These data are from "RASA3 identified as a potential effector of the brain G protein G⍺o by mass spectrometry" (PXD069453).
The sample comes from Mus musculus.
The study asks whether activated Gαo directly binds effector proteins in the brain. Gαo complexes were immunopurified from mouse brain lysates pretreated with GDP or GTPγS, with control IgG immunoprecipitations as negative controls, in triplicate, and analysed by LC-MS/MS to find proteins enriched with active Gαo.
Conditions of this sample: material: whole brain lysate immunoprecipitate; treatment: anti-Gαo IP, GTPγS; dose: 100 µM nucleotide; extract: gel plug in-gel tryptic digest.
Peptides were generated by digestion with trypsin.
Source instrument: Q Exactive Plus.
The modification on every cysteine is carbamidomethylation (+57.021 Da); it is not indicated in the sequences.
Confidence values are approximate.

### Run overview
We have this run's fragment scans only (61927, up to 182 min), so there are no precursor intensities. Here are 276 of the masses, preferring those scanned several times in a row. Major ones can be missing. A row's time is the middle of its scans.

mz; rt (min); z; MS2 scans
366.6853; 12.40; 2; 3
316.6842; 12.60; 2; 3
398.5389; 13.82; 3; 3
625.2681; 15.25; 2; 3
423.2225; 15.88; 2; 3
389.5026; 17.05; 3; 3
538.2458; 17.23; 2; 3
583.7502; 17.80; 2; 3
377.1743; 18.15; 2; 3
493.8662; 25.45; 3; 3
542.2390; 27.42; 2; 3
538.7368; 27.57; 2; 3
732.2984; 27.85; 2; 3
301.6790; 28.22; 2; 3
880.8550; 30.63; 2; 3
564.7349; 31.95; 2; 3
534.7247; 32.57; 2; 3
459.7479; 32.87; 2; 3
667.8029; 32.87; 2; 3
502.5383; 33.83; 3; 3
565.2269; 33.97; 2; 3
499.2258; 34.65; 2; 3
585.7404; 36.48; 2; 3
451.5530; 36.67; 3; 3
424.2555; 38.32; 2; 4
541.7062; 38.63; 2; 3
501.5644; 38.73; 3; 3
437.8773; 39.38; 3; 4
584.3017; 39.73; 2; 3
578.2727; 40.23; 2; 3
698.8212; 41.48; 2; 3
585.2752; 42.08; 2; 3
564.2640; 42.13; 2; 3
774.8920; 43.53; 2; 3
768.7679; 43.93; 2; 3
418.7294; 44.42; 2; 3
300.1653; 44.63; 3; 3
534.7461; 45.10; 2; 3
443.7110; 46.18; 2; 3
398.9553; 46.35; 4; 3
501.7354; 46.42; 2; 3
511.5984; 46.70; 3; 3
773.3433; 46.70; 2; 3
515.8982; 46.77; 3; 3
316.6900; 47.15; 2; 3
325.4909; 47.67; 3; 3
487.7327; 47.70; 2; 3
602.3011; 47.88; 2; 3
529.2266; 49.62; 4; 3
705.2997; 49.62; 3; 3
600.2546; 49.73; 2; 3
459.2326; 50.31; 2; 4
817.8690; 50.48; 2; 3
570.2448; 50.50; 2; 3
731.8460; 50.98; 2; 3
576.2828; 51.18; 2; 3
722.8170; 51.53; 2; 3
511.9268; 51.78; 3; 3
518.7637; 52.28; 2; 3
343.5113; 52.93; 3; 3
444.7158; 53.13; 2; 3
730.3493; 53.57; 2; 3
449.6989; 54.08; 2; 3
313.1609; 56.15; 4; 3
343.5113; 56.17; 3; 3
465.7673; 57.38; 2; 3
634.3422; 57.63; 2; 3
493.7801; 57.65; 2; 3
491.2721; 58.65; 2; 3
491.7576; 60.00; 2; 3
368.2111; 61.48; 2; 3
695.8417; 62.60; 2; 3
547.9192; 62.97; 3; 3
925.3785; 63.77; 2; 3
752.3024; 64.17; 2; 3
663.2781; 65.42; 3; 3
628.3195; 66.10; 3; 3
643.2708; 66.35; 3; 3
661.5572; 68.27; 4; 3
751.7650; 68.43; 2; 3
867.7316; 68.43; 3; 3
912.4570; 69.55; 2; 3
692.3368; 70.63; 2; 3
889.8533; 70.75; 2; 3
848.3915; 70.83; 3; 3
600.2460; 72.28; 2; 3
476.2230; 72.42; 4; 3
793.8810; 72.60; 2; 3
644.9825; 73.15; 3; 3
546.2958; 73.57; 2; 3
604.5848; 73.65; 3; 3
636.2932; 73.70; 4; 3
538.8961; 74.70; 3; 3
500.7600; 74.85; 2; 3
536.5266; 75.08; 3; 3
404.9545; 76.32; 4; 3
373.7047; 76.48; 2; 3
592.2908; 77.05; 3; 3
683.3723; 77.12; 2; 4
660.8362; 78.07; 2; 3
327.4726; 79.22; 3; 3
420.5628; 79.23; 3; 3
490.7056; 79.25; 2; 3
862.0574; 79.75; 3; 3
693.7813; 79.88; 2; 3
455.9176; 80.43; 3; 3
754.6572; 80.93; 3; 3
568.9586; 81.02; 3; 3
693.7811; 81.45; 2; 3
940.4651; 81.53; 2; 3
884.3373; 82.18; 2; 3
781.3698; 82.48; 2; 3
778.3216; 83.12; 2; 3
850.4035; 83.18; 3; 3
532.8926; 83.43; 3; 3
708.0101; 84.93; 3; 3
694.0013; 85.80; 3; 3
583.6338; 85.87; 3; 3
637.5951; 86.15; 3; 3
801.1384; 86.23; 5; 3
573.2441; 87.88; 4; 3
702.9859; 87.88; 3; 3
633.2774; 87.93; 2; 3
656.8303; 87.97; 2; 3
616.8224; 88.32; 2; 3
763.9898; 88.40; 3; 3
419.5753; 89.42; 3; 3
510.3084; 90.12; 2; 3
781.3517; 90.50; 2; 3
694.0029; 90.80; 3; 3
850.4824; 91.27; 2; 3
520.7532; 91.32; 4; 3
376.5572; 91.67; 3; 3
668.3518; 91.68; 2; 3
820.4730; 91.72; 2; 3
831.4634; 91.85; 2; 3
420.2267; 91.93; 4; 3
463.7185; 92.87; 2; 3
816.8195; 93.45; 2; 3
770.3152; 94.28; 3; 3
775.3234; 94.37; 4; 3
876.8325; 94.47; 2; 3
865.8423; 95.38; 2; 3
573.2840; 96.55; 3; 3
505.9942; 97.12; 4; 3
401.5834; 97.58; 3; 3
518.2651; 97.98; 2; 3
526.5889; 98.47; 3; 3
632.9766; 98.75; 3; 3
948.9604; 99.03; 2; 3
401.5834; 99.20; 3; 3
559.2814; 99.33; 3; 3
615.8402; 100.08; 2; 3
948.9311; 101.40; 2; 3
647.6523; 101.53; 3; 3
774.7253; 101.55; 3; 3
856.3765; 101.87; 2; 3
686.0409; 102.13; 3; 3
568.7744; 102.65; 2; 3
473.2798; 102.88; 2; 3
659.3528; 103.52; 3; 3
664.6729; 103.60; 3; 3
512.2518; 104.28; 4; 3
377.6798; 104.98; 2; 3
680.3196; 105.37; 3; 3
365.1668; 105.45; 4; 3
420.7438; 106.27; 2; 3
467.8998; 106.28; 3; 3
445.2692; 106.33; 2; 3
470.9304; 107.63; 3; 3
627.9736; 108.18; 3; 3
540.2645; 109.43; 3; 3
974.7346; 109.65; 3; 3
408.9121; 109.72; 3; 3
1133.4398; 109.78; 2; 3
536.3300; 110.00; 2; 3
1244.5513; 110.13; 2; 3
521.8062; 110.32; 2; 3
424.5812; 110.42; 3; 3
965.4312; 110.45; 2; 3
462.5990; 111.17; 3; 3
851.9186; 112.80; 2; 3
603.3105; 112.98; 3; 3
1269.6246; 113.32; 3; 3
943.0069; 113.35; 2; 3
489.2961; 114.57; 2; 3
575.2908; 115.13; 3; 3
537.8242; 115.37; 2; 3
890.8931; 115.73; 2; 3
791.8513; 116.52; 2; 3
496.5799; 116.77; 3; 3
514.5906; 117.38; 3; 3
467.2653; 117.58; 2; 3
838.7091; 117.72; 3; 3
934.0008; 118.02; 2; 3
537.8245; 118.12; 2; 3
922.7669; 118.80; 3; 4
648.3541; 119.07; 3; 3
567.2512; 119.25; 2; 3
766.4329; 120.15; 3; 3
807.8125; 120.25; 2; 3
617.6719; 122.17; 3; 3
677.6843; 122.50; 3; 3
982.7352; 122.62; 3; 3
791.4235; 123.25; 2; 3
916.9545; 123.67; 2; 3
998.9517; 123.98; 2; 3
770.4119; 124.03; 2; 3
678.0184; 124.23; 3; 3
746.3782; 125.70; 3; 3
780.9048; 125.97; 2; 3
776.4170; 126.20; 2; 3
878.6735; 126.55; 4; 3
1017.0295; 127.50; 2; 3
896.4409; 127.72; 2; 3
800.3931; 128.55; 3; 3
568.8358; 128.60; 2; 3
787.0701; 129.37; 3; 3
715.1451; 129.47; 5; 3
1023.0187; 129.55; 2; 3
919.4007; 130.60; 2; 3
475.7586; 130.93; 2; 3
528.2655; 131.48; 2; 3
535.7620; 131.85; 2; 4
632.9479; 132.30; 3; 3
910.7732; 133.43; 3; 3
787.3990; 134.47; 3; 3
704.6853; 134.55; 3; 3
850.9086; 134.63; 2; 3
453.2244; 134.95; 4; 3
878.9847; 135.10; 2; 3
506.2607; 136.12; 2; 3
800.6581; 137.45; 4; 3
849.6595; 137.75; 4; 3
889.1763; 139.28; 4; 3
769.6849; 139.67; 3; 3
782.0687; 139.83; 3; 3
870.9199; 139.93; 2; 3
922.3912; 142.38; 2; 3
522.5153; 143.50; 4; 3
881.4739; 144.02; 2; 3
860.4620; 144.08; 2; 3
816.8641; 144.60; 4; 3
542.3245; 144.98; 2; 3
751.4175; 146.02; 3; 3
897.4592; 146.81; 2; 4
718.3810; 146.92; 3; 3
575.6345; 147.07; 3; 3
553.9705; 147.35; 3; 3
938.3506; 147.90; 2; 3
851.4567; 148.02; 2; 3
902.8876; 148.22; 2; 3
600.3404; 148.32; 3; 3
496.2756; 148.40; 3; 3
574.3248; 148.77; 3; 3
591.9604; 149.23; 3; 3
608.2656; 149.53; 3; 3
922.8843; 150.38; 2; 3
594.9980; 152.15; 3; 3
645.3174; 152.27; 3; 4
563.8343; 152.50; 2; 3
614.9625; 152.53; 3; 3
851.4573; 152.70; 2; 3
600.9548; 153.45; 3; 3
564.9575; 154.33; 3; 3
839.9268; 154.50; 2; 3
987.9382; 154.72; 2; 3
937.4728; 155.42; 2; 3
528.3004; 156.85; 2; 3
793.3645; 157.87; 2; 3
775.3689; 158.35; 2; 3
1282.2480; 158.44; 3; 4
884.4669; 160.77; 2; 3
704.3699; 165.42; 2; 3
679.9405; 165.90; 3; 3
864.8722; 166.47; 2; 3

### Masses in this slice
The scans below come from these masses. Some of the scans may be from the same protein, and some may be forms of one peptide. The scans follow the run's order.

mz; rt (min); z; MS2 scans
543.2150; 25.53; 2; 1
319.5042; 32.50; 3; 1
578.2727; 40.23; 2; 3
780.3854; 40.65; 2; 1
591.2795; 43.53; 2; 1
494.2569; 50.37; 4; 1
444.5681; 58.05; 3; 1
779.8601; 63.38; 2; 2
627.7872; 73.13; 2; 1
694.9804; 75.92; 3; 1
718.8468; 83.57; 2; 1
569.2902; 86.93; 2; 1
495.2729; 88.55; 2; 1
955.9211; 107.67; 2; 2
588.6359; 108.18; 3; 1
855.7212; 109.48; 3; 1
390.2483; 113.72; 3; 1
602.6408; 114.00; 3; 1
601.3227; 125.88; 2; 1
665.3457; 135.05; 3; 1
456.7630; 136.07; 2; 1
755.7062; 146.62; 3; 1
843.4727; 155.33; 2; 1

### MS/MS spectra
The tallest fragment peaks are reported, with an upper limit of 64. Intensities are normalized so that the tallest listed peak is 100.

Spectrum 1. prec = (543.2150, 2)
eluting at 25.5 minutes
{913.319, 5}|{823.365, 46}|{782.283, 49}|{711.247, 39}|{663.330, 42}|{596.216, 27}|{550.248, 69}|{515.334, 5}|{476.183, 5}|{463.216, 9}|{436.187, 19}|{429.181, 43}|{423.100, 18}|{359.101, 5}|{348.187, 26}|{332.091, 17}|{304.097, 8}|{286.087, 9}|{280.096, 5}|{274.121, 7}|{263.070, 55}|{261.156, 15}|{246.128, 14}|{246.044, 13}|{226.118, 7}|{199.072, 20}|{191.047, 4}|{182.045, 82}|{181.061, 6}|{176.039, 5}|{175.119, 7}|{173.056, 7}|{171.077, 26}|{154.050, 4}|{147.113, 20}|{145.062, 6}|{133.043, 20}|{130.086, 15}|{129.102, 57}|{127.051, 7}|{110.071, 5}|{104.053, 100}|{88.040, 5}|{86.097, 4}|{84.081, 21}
Proposed peptide: DM[Oxidation]CLSDSNK [0.99]
Fragment assignments:
* 84.081 = immonium K-NH3
* 86.097 = immonium L/I
* 88.040 = a1
* 104.053 = immonium M
* 129.102 = y1-H2O
* 130.086 = y1-NH3
* 133.043 = immonium C(cam)
* 147.113 = y1
* 199.072 = b2-CH4SO
* 246.128 = int(CL-CO)
* 261.156 = y2
* 263.070 = b2
* 274.121 = int(CL)
* 348.187 = y3
* 359.101 = b3-CH4SO
* 423.100 = b3
* 463.216 = y4
* 476.183 = int(CLSD)
* 550.248 = y5
* 663.330 = y6
* 823.365 = y7

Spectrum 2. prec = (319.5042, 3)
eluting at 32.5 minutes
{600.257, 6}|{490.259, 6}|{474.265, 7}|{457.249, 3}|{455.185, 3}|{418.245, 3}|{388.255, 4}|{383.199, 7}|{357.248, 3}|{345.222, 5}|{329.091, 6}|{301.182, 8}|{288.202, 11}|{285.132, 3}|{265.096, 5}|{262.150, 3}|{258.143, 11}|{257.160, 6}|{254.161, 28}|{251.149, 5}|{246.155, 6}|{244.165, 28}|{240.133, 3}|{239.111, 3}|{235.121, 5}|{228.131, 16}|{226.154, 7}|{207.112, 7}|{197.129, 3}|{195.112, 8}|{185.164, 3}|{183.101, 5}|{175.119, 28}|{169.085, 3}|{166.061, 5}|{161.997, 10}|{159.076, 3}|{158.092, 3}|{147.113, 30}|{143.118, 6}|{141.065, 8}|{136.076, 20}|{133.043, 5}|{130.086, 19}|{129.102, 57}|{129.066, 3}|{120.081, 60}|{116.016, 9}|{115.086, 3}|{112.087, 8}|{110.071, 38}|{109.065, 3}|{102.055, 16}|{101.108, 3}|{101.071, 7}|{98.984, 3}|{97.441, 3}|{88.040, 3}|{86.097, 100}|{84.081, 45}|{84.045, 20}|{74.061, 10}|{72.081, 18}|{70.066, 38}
Proposed peptide: RPEGCLPK [0.95]
Fragment assignments:
* 70.066 = immonium P
* 74.061 = y1++
* 84.045 = immonium E-H2O
* 84.081 = immonium K-NH3
* 86.097 = immonium L/I
* 101.108 = immonium K
* 102.055 = immonium E
* 112.087 = immonium R-NH3
* 129.102 = y1-H2O
* 130.086 = y1-NH3
* 133.043 = immonium C(cam)
* 147.113 = y1
* 183.101 = b3-H2O++
* 226.154 = y2-H2O
* 235.121 = y6+++
* 244.165 = y2
* 254.161 = b2
* 357.248 = y3
* 383.199 = b3
* 600.257 = b5

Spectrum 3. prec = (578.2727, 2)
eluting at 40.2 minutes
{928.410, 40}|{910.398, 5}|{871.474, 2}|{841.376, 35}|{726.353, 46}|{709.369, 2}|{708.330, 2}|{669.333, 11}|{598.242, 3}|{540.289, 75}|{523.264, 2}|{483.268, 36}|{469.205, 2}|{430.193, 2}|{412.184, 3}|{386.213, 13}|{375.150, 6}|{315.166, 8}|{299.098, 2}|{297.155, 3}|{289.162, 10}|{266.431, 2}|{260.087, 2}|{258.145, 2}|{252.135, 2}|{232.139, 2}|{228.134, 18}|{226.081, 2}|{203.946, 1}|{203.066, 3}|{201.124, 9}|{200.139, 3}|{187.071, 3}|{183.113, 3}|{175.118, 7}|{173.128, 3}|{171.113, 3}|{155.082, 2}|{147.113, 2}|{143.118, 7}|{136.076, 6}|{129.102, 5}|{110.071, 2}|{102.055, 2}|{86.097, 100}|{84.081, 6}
Proposed peptide: GGLSDGEGPPGGR [0.99]
Fragment assignments:
* 86.097 = immonium L/I
* 102.055 = immonium E
* 143.118 = int(GL-CO)
* 155.082 = int(GP)
* 171.113 = int(GL)
* 173.128 = int(LS-CO)
* 175.118 = y1
* 183.113 = int(LS-H2O)
* 187.071 = int(GE)
* 200.139 = a3
* 201.124 = int(LS)
* 203.066 = int(SD)
* 228.134 = b3
* 232.139 = y2
* 252.135 = int(GPP)
* 258.145 = int(GLS)
* 260.087 = int(SDG)
* 289.162 = y3
* 297.155 = b4-H2O
* 315.166 = b4
* 386.213 = y4
* 412.184 = b5-H2O
* 430.193 = b5
* 469.205 = b6-H2O
* 483.268 = y5
* 523.264 = y6-NH3
* 540.289 = y6
* 598.242 = b7-H2O
* 669.333 = y7
* 726.353 = y8
* 841.376 = y9
* 910.398 = y10-H2O
* 928.410 = y10

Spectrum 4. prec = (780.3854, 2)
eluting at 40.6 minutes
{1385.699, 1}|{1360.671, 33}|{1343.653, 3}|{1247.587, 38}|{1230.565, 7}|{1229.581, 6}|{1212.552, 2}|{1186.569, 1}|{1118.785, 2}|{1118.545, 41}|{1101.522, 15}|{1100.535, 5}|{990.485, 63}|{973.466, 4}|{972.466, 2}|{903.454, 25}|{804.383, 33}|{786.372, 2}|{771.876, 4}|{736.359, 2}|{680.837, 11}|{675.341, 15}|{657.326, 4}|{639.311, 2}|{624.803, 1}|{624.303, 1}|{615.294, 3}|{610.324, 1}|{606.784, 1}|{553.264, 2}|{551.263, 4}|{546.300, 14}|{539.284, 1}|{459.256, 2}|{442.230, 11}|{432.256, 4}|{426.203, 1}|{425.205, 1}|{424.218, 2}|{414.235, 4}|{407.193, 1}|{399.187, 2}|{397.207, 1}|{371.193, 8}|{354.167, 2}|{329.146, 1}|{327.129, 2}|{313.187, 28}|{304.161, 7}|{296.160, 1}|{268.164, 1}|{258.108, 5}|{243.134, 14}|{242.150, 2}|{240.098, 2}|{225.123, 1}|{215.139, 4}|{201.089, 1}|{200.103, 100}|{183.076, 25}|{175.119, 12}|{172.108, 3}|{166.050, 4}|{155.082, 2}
Proposed peptide: AQLEQSVEENKER [0.99]
Fragment assignments:
* 172.108 = a2
* 175.119 = y1
* 183.076 = b2-NH3
* 200.103 = b2
* 215.139 = int(LE-CO)
* 225.123 = int(LE-H2O)
* 240.098 = int(EQ-H2O)
* 242.150 = int(QL)
* 243.134 = int(LE)
* 258.108 = int(EQ)
* 296.160 = b3-NH3
* 304.161 = y2
* 313.187 = b3
* 371.193 = int(QLE)
* 414.235 = a4
* 424.218 = b4-H2O
* 425.205 = b4-NH3
* 432.256 = y3
* 442.230 = b4
* 546.300 = y4
* 551.263 = y9-NH3++
* 553.264 = b5-NH3
* 615.294 = y10-H2O++
* 624.303 = y10++
* 624.803 = y10++ M+1
* 639.311 = b6-H2O
* 657.326 = b6
* 675.341 = y5
* 680.837 = y11++
* 736.359 = y12-NH3++
* 771.876 = precursor-NH3++
* 786.372 = y6-H2O
* 804.383 = y6
* 903.454 = y7
* 972.466 = y8-H2O
* 973.466 = y8-NH3
* 990.485 = y8
* 1100.535 = y9-H2O
* 1101.522 = y9-NH3
* 1118.545 = y9
* 1229.581 = y10-H2O
* 1230.565 = y10-NH3
* 1247.587 = y10
* 1343.653 = y11-NH3
* 1360.671 = y11

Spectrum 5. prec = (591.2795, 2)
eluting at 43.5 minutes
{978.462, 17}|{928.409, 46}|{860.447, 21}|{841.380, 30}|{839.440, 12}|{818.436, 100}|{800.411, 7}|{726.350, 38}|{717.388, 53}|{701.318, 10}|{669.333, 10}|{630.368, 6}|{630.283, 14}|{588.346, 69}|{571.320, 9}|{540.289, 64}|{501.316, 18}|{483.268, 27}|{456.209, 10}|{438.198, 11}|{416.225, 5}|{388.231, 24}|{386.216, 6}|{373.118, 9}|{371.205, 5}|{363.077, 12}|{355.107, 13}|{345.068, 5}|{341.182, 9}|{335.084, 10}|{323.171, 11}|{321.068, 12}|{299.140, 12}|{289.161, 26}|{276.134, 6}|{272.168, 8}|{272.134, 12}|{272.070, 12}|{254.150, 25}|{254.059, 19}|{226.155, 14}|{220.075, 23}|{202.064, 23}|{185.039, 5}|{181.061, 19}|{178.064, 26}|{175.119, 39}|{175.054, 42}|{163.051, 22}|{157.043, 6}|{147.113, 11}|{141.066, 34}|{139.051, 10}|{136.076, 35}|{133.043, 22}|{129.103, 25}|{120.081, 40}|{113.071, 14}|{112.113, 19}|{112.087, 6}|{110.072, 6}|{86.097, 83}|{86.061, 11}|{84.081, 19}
Against scan 3, this peptide measures about 26.01 Da heavier. Shared peaks include scan 3's y3, y4, y5, y6, y7, y8, y9 and y10. Moved by the same mass: that scan's b3 to 254.150, b4 to 341.182, b5 to 456.209.
Proposed peptide: [Delta:H(2)C(2)]-GGLSDGEGPPGGR [0.85]
Fragment assignments:
* 86.097 = immonium L/I
* 112.087 = immonium R-NH3
* 113.071 = a2
* 141.066 = b2
* 175.119 = y1
* 226.155 = a3
* 254.150 = b3
* 272.134 = y3-NH3
* 289.161 = y3
* 323.171 = b4-H2O
* 341.182 = b4
* 386.216 = y4
* 438.198 = b5-H2O
* 456.209 = b5
* 483.268 = y5
* 540.289 = y6
* 669.333 = y7
* 726.350 = y8
* 841.380 = y9
* 928.409 = y10

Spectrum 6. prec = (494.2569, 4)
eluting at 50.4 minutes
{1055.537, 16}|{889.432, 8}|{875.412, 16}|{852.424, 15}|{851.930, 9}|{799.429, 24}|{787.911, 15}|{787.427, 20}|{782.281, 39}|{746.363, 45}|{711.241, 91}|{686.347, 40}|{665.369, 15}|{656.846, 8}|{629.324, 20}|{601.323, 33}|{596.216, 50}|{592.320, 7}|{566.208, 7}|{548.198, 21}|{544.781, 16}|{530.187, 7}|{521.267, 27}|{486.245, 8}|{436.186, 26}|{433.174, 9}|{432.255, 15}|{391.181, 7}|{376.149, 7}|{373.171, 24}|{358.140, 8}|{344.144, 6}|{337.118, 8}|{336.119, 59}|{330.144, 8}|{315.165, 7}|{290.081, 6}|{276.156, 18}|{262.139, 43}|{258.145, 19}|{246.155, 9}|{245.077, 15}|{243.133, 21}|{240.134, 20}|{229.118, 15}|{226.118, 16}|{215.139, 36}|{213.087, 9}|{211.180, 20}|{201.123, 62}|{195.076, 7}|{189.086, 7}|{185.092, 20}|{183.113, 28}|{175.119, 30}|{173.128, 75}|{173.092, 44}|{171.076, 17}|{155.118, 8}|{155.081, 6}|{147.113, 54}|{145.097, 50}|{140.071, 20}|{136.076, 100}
Proposed peptide: ATVEDEKLQGK[Trimethyl]INDEDK [0.80]
Fragment assignments:
* 145.097 = a2
* 147.113 = y1
* 155.081 = b2-H2O
* 173.092 = b2
* 262.139 = y2
* 344.144 = int(VED)
* 373.171 = y3-H2O
* 391.181 = y3
* 544.781 = y9++
* 592.320 = y10-H2O++
* 601.323 = y10++
* 665.369 = y11++
* 851.930 = y14++

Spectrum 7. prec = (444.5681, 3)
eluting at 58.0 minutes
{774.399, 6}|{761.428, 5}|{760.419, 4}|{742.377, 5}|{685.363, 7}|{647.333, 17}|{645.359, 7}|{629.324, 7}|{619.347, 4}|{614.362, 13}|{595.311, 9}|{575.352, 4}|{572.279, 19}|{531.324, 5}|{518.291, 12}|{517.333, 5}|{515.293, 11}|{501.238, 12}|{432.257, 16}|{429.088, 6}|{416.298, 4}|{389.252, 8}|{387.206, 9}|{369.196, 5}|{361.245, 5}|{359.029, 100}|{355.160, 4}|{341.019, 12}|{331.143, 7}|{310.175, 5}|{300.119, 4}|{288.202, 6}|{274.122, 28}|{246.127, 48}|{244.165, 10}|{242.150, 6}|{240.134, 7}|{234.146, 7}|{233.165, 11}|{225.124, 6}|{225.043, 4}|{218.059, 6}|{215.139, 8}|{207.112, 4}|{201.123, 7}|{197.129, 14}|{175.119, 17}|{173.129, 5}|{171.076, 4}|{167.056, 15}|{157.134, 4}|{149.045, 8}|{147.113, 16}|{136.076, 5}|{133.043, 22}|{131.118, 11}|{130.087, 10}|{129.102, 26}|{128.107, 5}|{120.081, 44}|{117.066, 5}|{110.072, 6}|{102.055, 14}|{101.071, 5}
Proposed peptide: SRQEALEETLR [0.90]
Fragment assignments:
* 101.071 = immonium Q
* 102.055 = immonium E
* 175.119 = y1
* 288.202 = y2
* 389.252 = y3
* 501.238 = b4
* 518.291 = y4
* 572.279 = b5
* 629.324 = y5-H2O
* 647.333 = y5
* 685.363 = b6
* 760.419 = y6

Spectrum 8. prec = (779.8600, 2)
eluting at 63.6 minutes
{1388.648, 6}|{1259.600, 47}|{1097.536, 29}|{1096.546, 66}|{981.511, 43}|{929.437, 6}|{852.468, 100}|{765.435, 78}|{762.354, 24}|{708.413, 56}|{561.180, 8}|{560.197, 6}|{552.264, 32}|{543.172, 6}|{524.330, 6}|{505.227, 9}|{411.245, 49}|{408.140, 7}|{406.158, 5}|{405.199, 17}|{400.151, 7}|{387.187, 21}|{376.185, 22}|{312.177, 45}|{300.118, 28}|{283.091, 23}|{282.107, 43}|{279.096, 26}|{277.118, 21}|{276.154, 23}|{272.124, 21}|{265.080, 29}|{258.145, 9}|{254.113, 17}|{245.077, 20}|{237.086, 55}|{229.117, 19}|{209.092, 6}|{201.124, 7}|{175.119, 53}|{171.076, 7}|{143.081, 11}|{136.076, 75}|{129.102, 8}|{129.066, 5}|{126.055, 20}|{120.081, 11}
Proposed peptide: unidentified

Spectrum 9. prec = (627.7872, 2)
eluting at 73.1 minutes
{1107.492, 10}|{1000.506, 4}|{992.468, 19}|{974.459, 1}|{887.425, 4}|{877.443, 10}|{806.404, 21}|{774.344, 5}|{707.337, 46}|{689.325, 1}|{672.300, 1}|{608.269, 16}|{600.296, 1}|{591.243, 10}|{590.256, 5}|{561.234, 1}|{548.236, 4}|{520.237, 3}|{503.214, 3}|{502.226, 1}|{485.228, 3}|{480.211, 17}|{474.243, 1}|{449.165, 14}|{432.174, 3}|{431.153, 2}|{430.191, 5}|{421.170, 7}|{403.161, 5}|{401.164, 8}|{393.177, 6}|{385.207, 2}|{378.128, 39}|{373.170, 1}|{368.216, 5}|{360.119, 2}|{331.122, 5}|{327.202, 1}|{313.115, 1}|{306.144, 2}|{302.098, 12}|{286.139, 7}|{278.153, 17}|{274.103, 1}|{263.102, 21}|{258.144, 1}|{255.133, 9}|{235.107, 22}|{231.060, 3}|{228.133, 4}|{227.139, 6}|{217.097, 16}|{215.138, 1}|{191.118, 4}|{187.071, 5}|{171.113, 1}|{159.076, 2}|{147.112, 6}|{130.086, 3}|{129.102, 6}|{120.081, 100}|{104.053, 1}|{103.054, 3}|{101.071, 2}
Proposed peptide: FDDAVVQSDMK [0.99]
Fragment assignments:
* 101.071 = immonium Q
* 104.053 = immonium M
* 120.081 = immonium F
* 129.102 = y1-H2O
* 130.086 = y1-NH3
* 147.112 = y1
* 159.076 = int(DA-CO)
* 171.113 = int(AV)
* 187.071 = int(DA)
* 228.133 = int(VQ)
* 231.060 = int(DD)
* 235.107 = a2
* 263.102 = b2
* 278.153 = y2
* 286.139 = int(DAV)
* 302.098 = int(DDA)
* 313.115 = int(QSD-H2O)
* 327.202 = int(VVQ)
* 331.122 = int(QSD)
* 360.119 = b3-H2O
* 378.128 = b3
* 385.207 = int(DAVV)
* 393.177 = y3
* 401.164 = int(DDAV)
* 421.170 = a4
* 430.191 = int(VQSD)
* 431.153 = b4-H2O
* 449.165 = b4
* 480.211 = y4
* 520.237 = a5
* 548.236 = b5
* 590.256 = y5-H2O
* 591.243 = y5-NH3
* 608.269 = y5
* 689.325 = y6-H2O
* 707.337 = y6
* 806.404 = y7
* 877.443 = y8
* 974.459 = y9-H2O
* 992.468 = y9
* 1107.492 = y10

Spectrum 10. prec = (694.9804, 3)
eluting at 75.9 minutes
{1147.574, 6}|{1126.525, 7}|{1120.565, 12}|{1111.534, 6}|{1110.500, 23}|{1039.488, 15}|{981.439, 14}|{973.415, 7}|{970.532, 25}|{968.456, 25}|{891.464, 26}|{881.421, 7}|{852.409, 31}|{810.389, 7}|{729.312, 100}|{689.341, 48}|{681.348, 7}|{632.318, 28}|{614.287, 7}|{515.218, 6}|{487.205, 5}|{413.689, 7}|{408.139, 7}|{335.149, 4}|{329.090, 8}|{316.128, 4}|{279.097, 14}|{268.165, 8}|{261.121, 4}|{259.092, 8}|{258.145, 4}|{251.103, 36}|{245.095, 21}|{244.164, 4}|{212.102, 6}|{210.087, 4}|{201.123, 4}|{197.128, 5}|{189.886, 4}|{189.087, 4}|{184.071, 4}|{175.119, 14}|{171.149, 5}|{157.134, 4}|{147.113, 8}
Proposed peptide: RNEDVDPM[Oxidation]AASAEYELEK [0.99]
Fragment assignments:
* 147.113 = y1
* 258.145 = y2-H2O
* 413.689 = b7++
* 487.205 = b8++
* 515.218 = b4
* 614.287 = b5
* 681.348 = y5
* 729.312 = b6
* 810.389 = y6
* 881.421 = y7
* 968.456 = y8
* 973.415 = b8
* 1039.488 = y9

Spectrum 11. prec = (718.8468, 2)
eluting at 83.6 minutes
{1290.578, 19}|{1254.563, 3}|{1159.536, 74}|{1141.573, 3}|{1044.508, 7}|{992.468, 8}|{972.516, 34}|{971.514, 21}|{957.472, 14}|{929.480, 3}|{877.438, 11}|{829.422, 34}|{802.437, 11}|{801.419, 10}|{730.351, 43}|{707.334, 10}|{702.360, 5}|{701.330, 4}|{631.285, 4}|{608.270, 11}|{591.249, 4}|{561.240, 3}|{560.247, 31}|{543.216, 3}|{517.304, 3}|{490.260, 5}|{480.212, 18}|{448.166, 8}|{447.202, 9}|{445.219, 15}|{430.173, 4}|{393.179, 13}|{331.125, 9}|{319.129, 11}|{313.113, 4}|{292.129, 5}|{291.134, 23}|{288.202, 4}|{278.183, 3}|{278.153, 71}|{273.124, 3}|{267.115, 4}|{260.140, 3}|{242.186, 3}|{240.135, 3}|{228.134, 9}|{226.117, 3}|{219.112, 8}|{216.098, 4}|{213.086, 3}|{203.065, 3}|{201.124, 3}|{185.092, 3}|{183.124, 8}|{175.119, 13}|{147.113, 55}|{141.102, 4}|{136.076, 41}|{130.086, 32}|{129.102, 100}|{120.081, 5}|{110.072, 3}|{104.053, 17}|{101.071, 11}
Compared with scan 9, the neutral mass is about 182.12 Da heavier. Recurring here: scan 9's y1, y2, y3, y4, y5, y6, y8 and y9. Moved by the same mass: scan 9's b2 to 445.219 (b3 here), b3 to 560.247 (b4 here), b4 to 631.285 (b5 here), b5 to 730.351 (b6 here).
Proposed peptide: [Delta:H(2)C(2)]-RFDDAVVQSDMK [0.85]
Fragment assignments:
* 101.071 = immonium Q
* 104.053 = immonium M
* 120.081 = immonium F
* 129.102 = y1-H2O
* 130.086 = y1-NH3
* 147.113 = y1
* 183.124 = b1
* 203.065 = int(SD)
* 216.098 = int(QS)
* 228.134 = int(VQ)
* 260.140 = y2-H2O
* 278.153 = y2
* 313.113 = int(QSD-H2O)
* 331.125 = int(QSD)
* 393.179 = y3
* 445.219 = b3
* 480.212 = y4
* 543.216 = b4-NH3
* 560.247 = b4
* 591.249 = y5-NH3
* 608.270 = y5
* 631.285 = b5
* 702.360 = a6
* 707.334 = y6
* 730.351 = b6
* 801.419 = a7
* 829.422 = b7
* 877.438 = y8
* 929.480 = a8
* 957.472 = b8
* 992.468 = y9
* 1044.508 = b9
* 1159.536 = b10
* 1254.563 = y11
* 1290.578 = b11

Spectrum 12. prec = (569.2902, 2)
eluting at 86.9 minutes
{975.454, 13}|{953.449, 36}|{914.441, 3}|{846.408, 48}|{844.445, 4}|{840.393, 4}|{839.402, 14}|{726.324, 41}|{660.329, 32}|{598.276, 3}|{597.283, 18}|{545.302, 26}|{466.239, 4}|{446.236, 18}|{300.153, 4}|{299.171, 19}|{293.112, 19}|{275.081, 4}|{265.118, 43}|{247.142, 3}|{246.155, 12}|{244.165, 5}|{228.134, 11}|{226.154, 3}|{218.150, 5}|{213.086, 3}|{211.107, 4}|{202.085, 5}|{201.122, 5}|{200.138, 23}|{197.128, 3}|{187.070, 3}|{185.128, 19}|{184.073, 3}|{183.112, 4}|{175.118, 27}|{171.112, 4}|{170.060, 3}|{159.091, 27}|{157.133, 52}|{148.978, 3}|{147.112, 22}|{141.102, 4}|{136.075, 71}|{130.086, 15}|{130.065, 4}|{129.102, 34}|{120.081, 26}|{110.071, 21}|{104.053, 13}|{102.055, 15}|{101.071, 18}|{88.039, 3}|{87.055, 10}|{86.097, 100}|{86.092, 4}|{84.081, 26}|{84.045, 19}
Proposed peptide: AINIEMYQR [0.99]
Fragment assignments:
* 84.045 = immonium E-H2O
* 86.097 = immonium L/I
* 87.055 = immonium N
* 101.071 = immonium Q
* 102.055 = immonium E
* 104.053 = immonium M
* 136.075 = immonium Y
* 157.133 = a2
* 175.118 = y1
* 185.128 = b2
* 200.138 = int(IN-CO)
* 228.134 = int(IN)
* 299.171 = b3
* 466.239 = y3
* 597.283 = y4
* 726.324 = y5
* 839.402 = y6
* 953.449 = y7

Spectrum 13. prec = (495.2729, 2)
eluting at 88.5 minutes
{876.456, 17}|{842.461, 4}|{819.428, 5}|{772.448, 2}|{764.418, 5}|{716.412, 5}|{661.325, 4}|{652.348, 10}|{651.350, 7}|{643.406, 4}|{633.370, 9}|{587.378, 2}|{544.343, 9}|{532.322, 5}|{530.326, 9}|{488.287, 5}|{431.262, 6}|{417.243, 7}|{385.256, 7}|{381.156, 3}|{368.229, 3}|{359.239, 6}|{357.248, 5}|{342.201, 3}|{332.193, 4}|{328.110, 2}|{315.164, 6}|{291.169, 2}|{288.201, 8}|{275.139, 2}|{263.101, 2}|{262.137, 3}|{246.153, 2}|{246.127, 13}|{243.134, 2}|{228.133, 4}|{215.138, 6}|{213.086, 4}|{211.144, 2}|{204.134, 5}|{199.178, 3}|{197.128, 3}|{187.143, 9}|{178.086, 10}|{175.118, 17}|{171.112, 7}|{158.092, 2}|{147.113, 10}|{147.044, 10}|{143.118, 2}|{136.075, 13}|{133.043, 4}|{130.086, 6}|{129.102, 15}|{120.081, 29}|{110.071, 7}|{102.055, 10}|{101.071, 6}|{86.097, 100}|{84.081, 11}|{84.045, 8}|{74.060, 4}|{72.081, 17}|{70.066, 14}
Proposed peptide: LGGETFPLR [0.99]
Fragment assignments:
* 70.066 = immonium P
* 74.060 = immonium T
* 84.045 = immonium E-H2O
* 86.097 = immonium L/I
* 102.055 = immonium E
* 120.081 = immonium F
* 143.118 = a2
* 158.092 = y1-NH3
* 171.112 = b2
* 175.118 = y1
* 211.144 = int(PL)
* 228.133 = b3
* 288.201 = y2
* 368.229 = y3-NH3
* 385.256 = y3
* 532.322 = y4
* 633.370 = y5
* 819.428 = y7
* 876.456 = y8

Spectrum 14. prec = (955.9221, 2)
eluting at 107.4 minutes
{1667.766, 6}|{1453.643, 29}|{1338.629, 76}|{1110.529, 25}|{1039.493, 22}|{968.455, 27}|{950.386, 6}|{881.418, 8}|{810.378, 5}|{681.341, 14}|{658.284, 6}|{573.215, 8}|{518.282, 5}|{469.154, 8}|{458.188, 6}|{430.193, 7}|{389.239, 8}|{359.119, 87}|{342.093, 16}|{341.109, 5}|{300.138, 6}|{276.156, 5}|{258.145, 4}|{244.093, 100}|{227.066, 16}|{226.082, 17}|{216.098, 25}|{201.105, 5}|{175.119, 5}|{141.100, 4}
Against scan 10, this peptide measures about 172.09 Da lighter. Recurring here: scan 10's y5, y7, y8 and y9.
Proposed peptide: NEDVDPMAASAEYELEK [0.99]
Fragment assignments:
* 216.098 = a2
* 226.082 = b2-H2O
* 227.066 = b2-NH3
* 244.093 = b2
* 258.145 = y2-H2O
* 276.156 = y2
* 300.138 = int(PMA)
* 341.109 = b3-H2O
* 342.093 = b3-NH3
* 359.119 = b3
* 389.239 = y3
* 430.193 = a4
* 458.188 = b4
* 518.282 = y4
* 573.215 = b5
* 681.341 = y5
* 881.418 = y7
* 968.455 = y8
* 1039.493 = y9
* 1110.529 = y10
* 1338.629 = y12
* 1453.643 = y13

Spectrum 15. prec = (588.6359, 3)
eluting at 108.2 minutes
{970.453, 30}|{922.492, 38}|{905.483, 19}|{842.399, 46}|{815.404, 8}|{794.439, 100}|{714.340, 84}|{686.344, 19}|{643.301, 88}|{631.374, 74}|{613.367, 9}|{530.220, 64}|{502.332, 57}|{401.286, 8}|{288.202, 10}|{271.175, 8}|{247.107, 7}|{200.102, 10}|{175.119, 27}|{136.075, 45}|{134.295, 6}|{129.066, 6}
Proposed peptide: DREELAQQYETILR [0.99]
Fragment assignments:
* 136.075 = immonium Y
* 175.119 = y1
* 200.102 = int(AQ)
* 271.175 = y2-NH3
* 288.202 = y2
* 401.286 = y3
* 502.332 = y4
* 530.220 = b4
* 613.367 = y5-H2O
* 631.374 = y5
* 643.301 = b5
* 686.344 = a6
* 714.340 = b6
* 794.439 = y6
* 842.399 = b7
* 922.492 = y7
* 970.453 = b8

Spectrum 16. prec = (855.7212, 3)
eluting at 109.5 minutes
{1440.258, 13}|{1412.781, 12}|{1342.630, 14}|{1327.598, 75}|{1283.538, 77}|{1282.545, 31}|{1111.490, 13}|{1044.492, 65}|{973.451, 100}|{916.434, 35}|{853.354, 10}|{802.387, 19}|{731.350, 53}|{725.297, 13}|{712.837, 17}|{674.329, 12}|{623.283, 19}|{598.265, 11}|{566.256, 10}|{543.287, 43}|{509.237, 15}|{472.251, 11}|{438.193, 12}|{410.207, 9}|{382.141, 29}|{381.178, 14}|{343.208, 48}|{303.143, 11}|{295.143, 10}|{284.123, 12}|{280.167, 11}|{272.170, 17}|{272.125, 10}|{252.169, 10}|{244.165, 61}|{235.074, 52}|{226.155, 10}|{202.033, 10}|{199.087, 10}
Proposed peptide: SM[Oxidation]FLQMGTTAGPPGEAGGGAGMAEAPR [0.99]
Fragment assignments:
* 235.074 = b2
* 272.125 = int(AEA)
* 272.170 = y2
* 284.123 = int(PGE)
* 343.208 = y3
* 381.178 = int(PPGE)
* 382.141 = b3
* 472.251 = y4
* 509.237 = int(PPGEAG)
* 543.287 = y5
* 623.283 = b5
* 674.329 = y6
* 712.837 = y16++
* 731.350 = y7
* 802.387 = y8
* 916.434 = y10
* 973.451 = y11
* 1044.492 = y12
* 1327.598 = y15

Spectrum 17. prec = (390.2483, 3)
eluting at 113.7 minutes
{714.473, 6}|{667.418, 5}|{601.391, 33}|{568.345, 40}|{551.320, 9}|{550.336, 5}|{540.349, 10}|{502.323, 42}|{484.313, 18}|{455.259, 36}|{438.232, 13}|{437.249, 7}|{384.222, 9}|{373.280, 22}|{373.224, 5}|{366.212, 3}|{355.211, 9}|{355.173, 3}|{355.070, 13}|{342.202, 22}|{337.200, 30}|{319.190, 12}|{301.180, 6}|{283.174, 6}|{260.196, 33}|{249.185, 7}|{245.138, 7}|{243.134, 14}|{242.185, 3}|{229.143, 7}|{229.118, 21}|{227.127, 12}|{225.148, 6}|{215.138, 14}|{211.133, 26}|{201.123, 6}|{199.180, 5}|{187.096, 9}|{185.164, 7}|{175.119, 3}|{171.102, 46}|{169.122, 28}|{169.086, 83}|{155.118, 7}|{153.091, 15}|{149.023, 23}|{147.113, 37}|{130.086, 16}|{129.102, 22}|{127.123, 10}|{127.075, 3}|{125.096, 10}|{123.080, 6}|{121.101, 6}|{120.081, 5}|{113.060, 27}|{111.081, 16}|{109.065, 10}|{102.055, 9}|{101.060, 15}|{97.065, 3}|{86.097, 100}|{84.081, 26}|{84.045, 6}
Proposed peptide: unidentified

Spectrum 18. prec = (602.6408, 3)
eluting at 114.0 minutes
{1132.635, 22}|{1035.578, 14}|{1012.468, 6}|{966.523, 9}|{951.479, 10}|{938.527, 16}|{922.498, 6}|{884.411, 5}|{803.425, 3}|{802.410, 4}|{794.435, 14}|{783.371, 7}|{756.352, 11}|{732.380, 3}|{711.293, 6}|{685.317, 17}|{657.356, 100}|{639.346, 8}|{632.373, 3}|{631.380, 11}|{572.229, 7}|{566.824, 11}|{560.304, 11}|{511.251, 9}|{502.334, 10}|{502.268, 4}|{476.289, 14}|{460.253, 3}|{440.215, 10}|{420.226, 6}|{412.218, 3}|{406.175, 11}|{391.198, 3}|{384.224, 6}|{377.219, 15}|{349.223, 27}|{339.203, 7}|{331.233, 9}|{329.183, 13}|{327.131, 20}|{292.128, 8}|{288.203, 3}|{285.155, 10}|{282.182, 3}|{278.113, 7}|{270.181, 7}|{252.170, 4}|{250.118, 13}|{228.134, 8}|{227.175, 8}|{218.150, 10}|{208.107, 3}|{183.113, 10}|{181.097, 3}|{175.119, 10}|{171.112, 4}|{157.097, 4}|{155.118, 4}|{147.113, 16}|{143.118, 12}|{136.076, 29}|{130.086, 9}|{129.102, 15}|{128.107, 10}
Compared with scan 15, this peptide measures about 42.01 Da heavier. Recurring here: scan 15's y1, y2, y4, y5, y6 and y7. Shifted by that mass: scan 15's b4 to 572.229, b5 to 685.317, b6 to 756.352, b7 to 884.411, b8 to 1012.468.
Proposed peptide: [Acetyl]-DREELAQQYETILR [0.65]
Fragment assignments:
* 136.076 = immonium Y
* 175.119 = y1
* 288.203 = y2
* 502.334 = y4
* 572.229 = b4
* 631.380 = y5
* 685.317 = b5
* 756.352 = b6
* 794.435 = y6
* 884.411 = b7
* 922.498 = y7
* 1012.468 = b8

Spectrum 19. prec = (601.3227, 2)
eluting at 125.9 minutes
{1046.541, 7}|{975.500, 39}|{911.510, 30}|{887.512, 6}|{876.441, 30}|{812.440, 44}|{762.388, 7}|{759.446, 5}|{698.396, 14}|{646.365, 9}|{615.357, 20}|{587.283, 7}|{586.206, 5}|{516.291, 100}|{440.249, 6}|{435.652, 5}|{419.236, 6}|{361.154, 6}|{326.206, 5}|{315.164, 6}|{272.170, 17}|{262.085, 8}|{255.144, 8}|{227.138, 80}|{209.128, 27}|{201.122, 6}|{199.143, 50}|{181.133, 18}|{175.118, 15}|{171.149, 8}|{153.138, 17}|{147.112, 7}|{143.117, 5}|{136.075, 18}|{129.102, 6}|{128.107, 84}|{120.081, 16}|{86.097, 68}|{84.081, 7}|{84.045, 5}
Proposed peptide: none found

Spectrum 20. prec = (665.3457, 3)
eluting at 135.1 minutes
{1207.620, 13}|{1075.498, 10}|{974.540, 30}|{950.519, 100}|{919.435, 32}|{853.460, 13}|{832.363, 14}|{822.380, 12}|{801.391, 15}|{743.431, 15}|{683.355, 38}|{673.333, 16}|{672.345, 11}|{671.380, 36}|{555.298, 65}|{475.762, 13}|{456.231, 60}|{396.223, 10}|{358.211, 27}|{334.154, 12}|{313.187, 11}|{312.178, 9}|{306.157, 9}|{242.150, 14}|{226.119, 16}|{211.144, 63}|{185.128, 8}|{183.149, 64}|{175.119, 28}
Proposed peptide: GSVPLFWEQPGLQVGSHR [0.90]
Fragment assignments:
* 175.119 = y1
* 183.149 = int(PL-CO)
* 211.144 = int(PL)
* 226.119 = b3-H2O
* 242.150 = int(LQ)
* 306.157 = int(FW-CO)
* 312.178 = y2
* 334.154 = int(FW)
* 358.211 = int(PLF)
* 396.223 = int(QPGL)
* 456.231 = y4
* 475.762 = y9++
* 555.298 = y5
* 673.333 = int(PLFWE)
* 683.355 = y6
* 801.391 = int(PLFWEQ)
* 853.460 = y8
* 950.519 = y9
* 1207.620 = y11

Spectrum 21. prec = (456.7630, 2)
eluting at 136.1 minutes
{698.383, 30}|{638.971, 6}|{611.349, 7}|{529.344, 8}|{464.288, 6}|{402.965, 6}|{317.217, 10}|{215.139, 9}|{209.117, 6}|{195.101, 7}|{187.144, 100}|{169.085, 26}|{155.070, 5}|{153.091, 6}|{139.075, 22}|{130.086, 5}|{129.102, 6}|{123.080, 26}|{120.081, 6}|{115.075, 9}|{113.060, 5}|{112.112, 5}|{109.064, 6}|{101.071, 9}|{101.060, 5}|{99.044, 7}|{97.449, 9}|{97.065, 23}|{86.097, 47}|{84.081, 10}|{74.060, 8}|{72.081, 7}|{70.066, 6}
Proposed peptide: TLSFFGLK [0.99]
Fragment assignments:
* 74.060 = a1
* 84.081 = immonium K-NH3
* 86.097 = immonium L/I
* 120.081 = immonium F
* 129.102 = y1-H2O
* 130.086 = y1-NH3
* 187.144 = a2
* 215.139 = b2
* 317.217 = y3
* 464.288 = y4
* 611.349 = y5
* 698.383 = y6

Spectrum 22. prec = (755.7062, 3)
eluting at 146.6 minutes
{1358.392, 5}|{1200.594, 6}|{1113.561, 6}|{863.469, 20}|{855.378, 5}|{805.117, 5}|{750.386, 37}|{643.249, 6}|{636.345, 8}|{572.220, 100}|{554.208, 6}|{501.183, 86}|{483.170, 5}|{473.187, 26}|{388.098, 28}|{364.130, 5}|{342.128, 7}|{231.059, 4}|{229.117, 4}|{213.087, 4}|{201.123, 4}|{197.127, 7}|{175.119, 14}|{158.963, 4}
Proposed peptide: LTSPDPEDPLSSYINANYIR [0.90]
Fragment assignments:
* 175.119 = y1
* 197.127 = b2-H2O
* 342.128 = int(DPE)
* 554.208 = int(PDPED)
* 636.345 = y5
* 750.386 = y6
* 855.378 = b8
* 863.469 = y7
* 1113.561 = y9
* 1200.594 = y10

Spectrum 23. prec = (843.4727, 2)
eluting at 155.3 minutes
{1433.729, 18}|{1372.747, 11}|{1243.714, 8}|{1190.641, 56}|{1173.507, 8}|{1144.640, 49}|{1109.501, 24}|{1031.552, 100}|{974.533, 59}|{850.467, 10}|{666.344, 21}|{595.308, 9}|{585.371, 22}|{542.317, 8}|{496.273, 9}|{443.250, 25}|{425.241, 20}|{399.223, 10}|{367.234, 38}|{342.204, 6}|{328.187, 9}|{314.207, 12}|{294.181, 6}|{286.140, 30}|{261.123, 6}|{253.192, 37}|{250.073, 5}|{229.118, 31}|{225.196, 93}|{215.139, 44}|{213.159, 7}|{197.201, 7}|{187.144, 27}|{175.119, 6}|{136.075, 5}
Proposed peptide: TLVEVLGPYEPLLSR [0.90]
Fragment assignments:
* 136.075 = immonium Y
* 175.119 = y1
* 187.144 = a2
* 213.159 = int(LV)
* 215.139 = b2
* 229.118 = int(VE)
* 261.123 = int(PY)
* 314.207 = b3
* 328.187 = int(VEV)
* 342.204 = int(LVE)
* 367.234 = int(VLGP)
* 399.223 = int(EVLG)
* 425.241 = b4-H2O
* 443.250 = b4
* 542.317 = b5
* 585.371 = y5
* 974.533 = y8
* 1031.552 = y9
* 1144.640 = y10
* 1243.714 = y11
* 1372.747 = y12

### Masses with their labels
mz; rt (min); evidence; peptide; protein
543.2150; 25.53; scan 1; DM[Oxidation]CLSDSNK; Sv2a
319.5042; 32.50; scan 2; RPEGCLPK; Agap3
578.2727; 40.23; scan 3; GGLSDGEGPPGGR; Sv2a
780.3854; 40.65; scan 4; AQLEQSVEENKER; Ppp1r9b
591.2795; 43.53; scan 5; [Delta:H(2)C(2)]-GGLSDGEGPPGGR; Sv2a
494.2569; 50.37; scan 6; ATVEDEKLQGK[Trimethyl]INDEDK (uncertain); Hspa8, if the peptide is right
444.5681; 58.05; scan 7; SRQEALEETLR; Frmd4a
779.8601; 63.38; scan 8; no label; -
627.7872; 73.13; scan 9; FDDAVVQSDMK; Hspa8
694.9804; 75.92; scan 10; RNEDVDPM[Oxidation]AASAEYELEK; Ppp1r9b
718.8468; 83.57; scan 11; [Delta:H(2)C(2)]-RFDDAVVQSDMK; Hspa8
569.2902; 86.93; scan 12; AINIEMYQR; Rufy2
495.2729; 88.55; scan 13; LGGETFPLR; Tcaf1
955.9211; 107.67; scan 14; NEDVDPMAASAEYELEK; Ppp1r9b
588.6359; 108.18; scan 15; DREELAQQYETILR; Sv2a
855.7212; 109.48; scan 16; SM[Oxidation]FLQMGTTAGPPGEAGGGAGMAEAPR; Ppp1r9b
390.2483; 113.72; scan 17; no label; -
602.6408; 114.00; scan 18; [Acetyl]-DREELAQQYETILR (uncertain); Sv2a, if the peptide is right
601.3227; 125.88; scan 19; no label; -
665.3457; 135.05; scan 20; GSVPLFWEQPGLQVGSHR; Synj1
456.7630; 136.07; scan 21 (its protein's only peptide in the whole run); TLSFFGLK; Tlr5 (rests on one peptide)
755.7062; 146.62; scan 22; LTSPDPEDPLSSYINANYIR; Ptpn5
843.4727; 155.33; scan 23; TLVEVLGPYEPLLSR; Retreg3

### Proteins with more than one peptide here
- Scans 1, 3, 5 and 15: 3 peptides of Synaptic vesicle glycoprotein 2A (Sv2a, Q9JIS5). These scans cover residues 124-136, 144-157 and 196-204 of its 742 residues. Scan 18 may belong here too.
- Scans 4, 10, 14 and 16: 4 peptides of Neurabin-2 (Ppp1r9b, Q6R891). These scans cover residues 59-85, 470-487 and 707-719 of its 817 residues.
- Scans 9 and 11: 2 peptides of Heat shock cognate 71 kDa protein (Hspa8, P63017). These scans cover residues 77-88 of its 646 residues. Scan 6 may belong here too.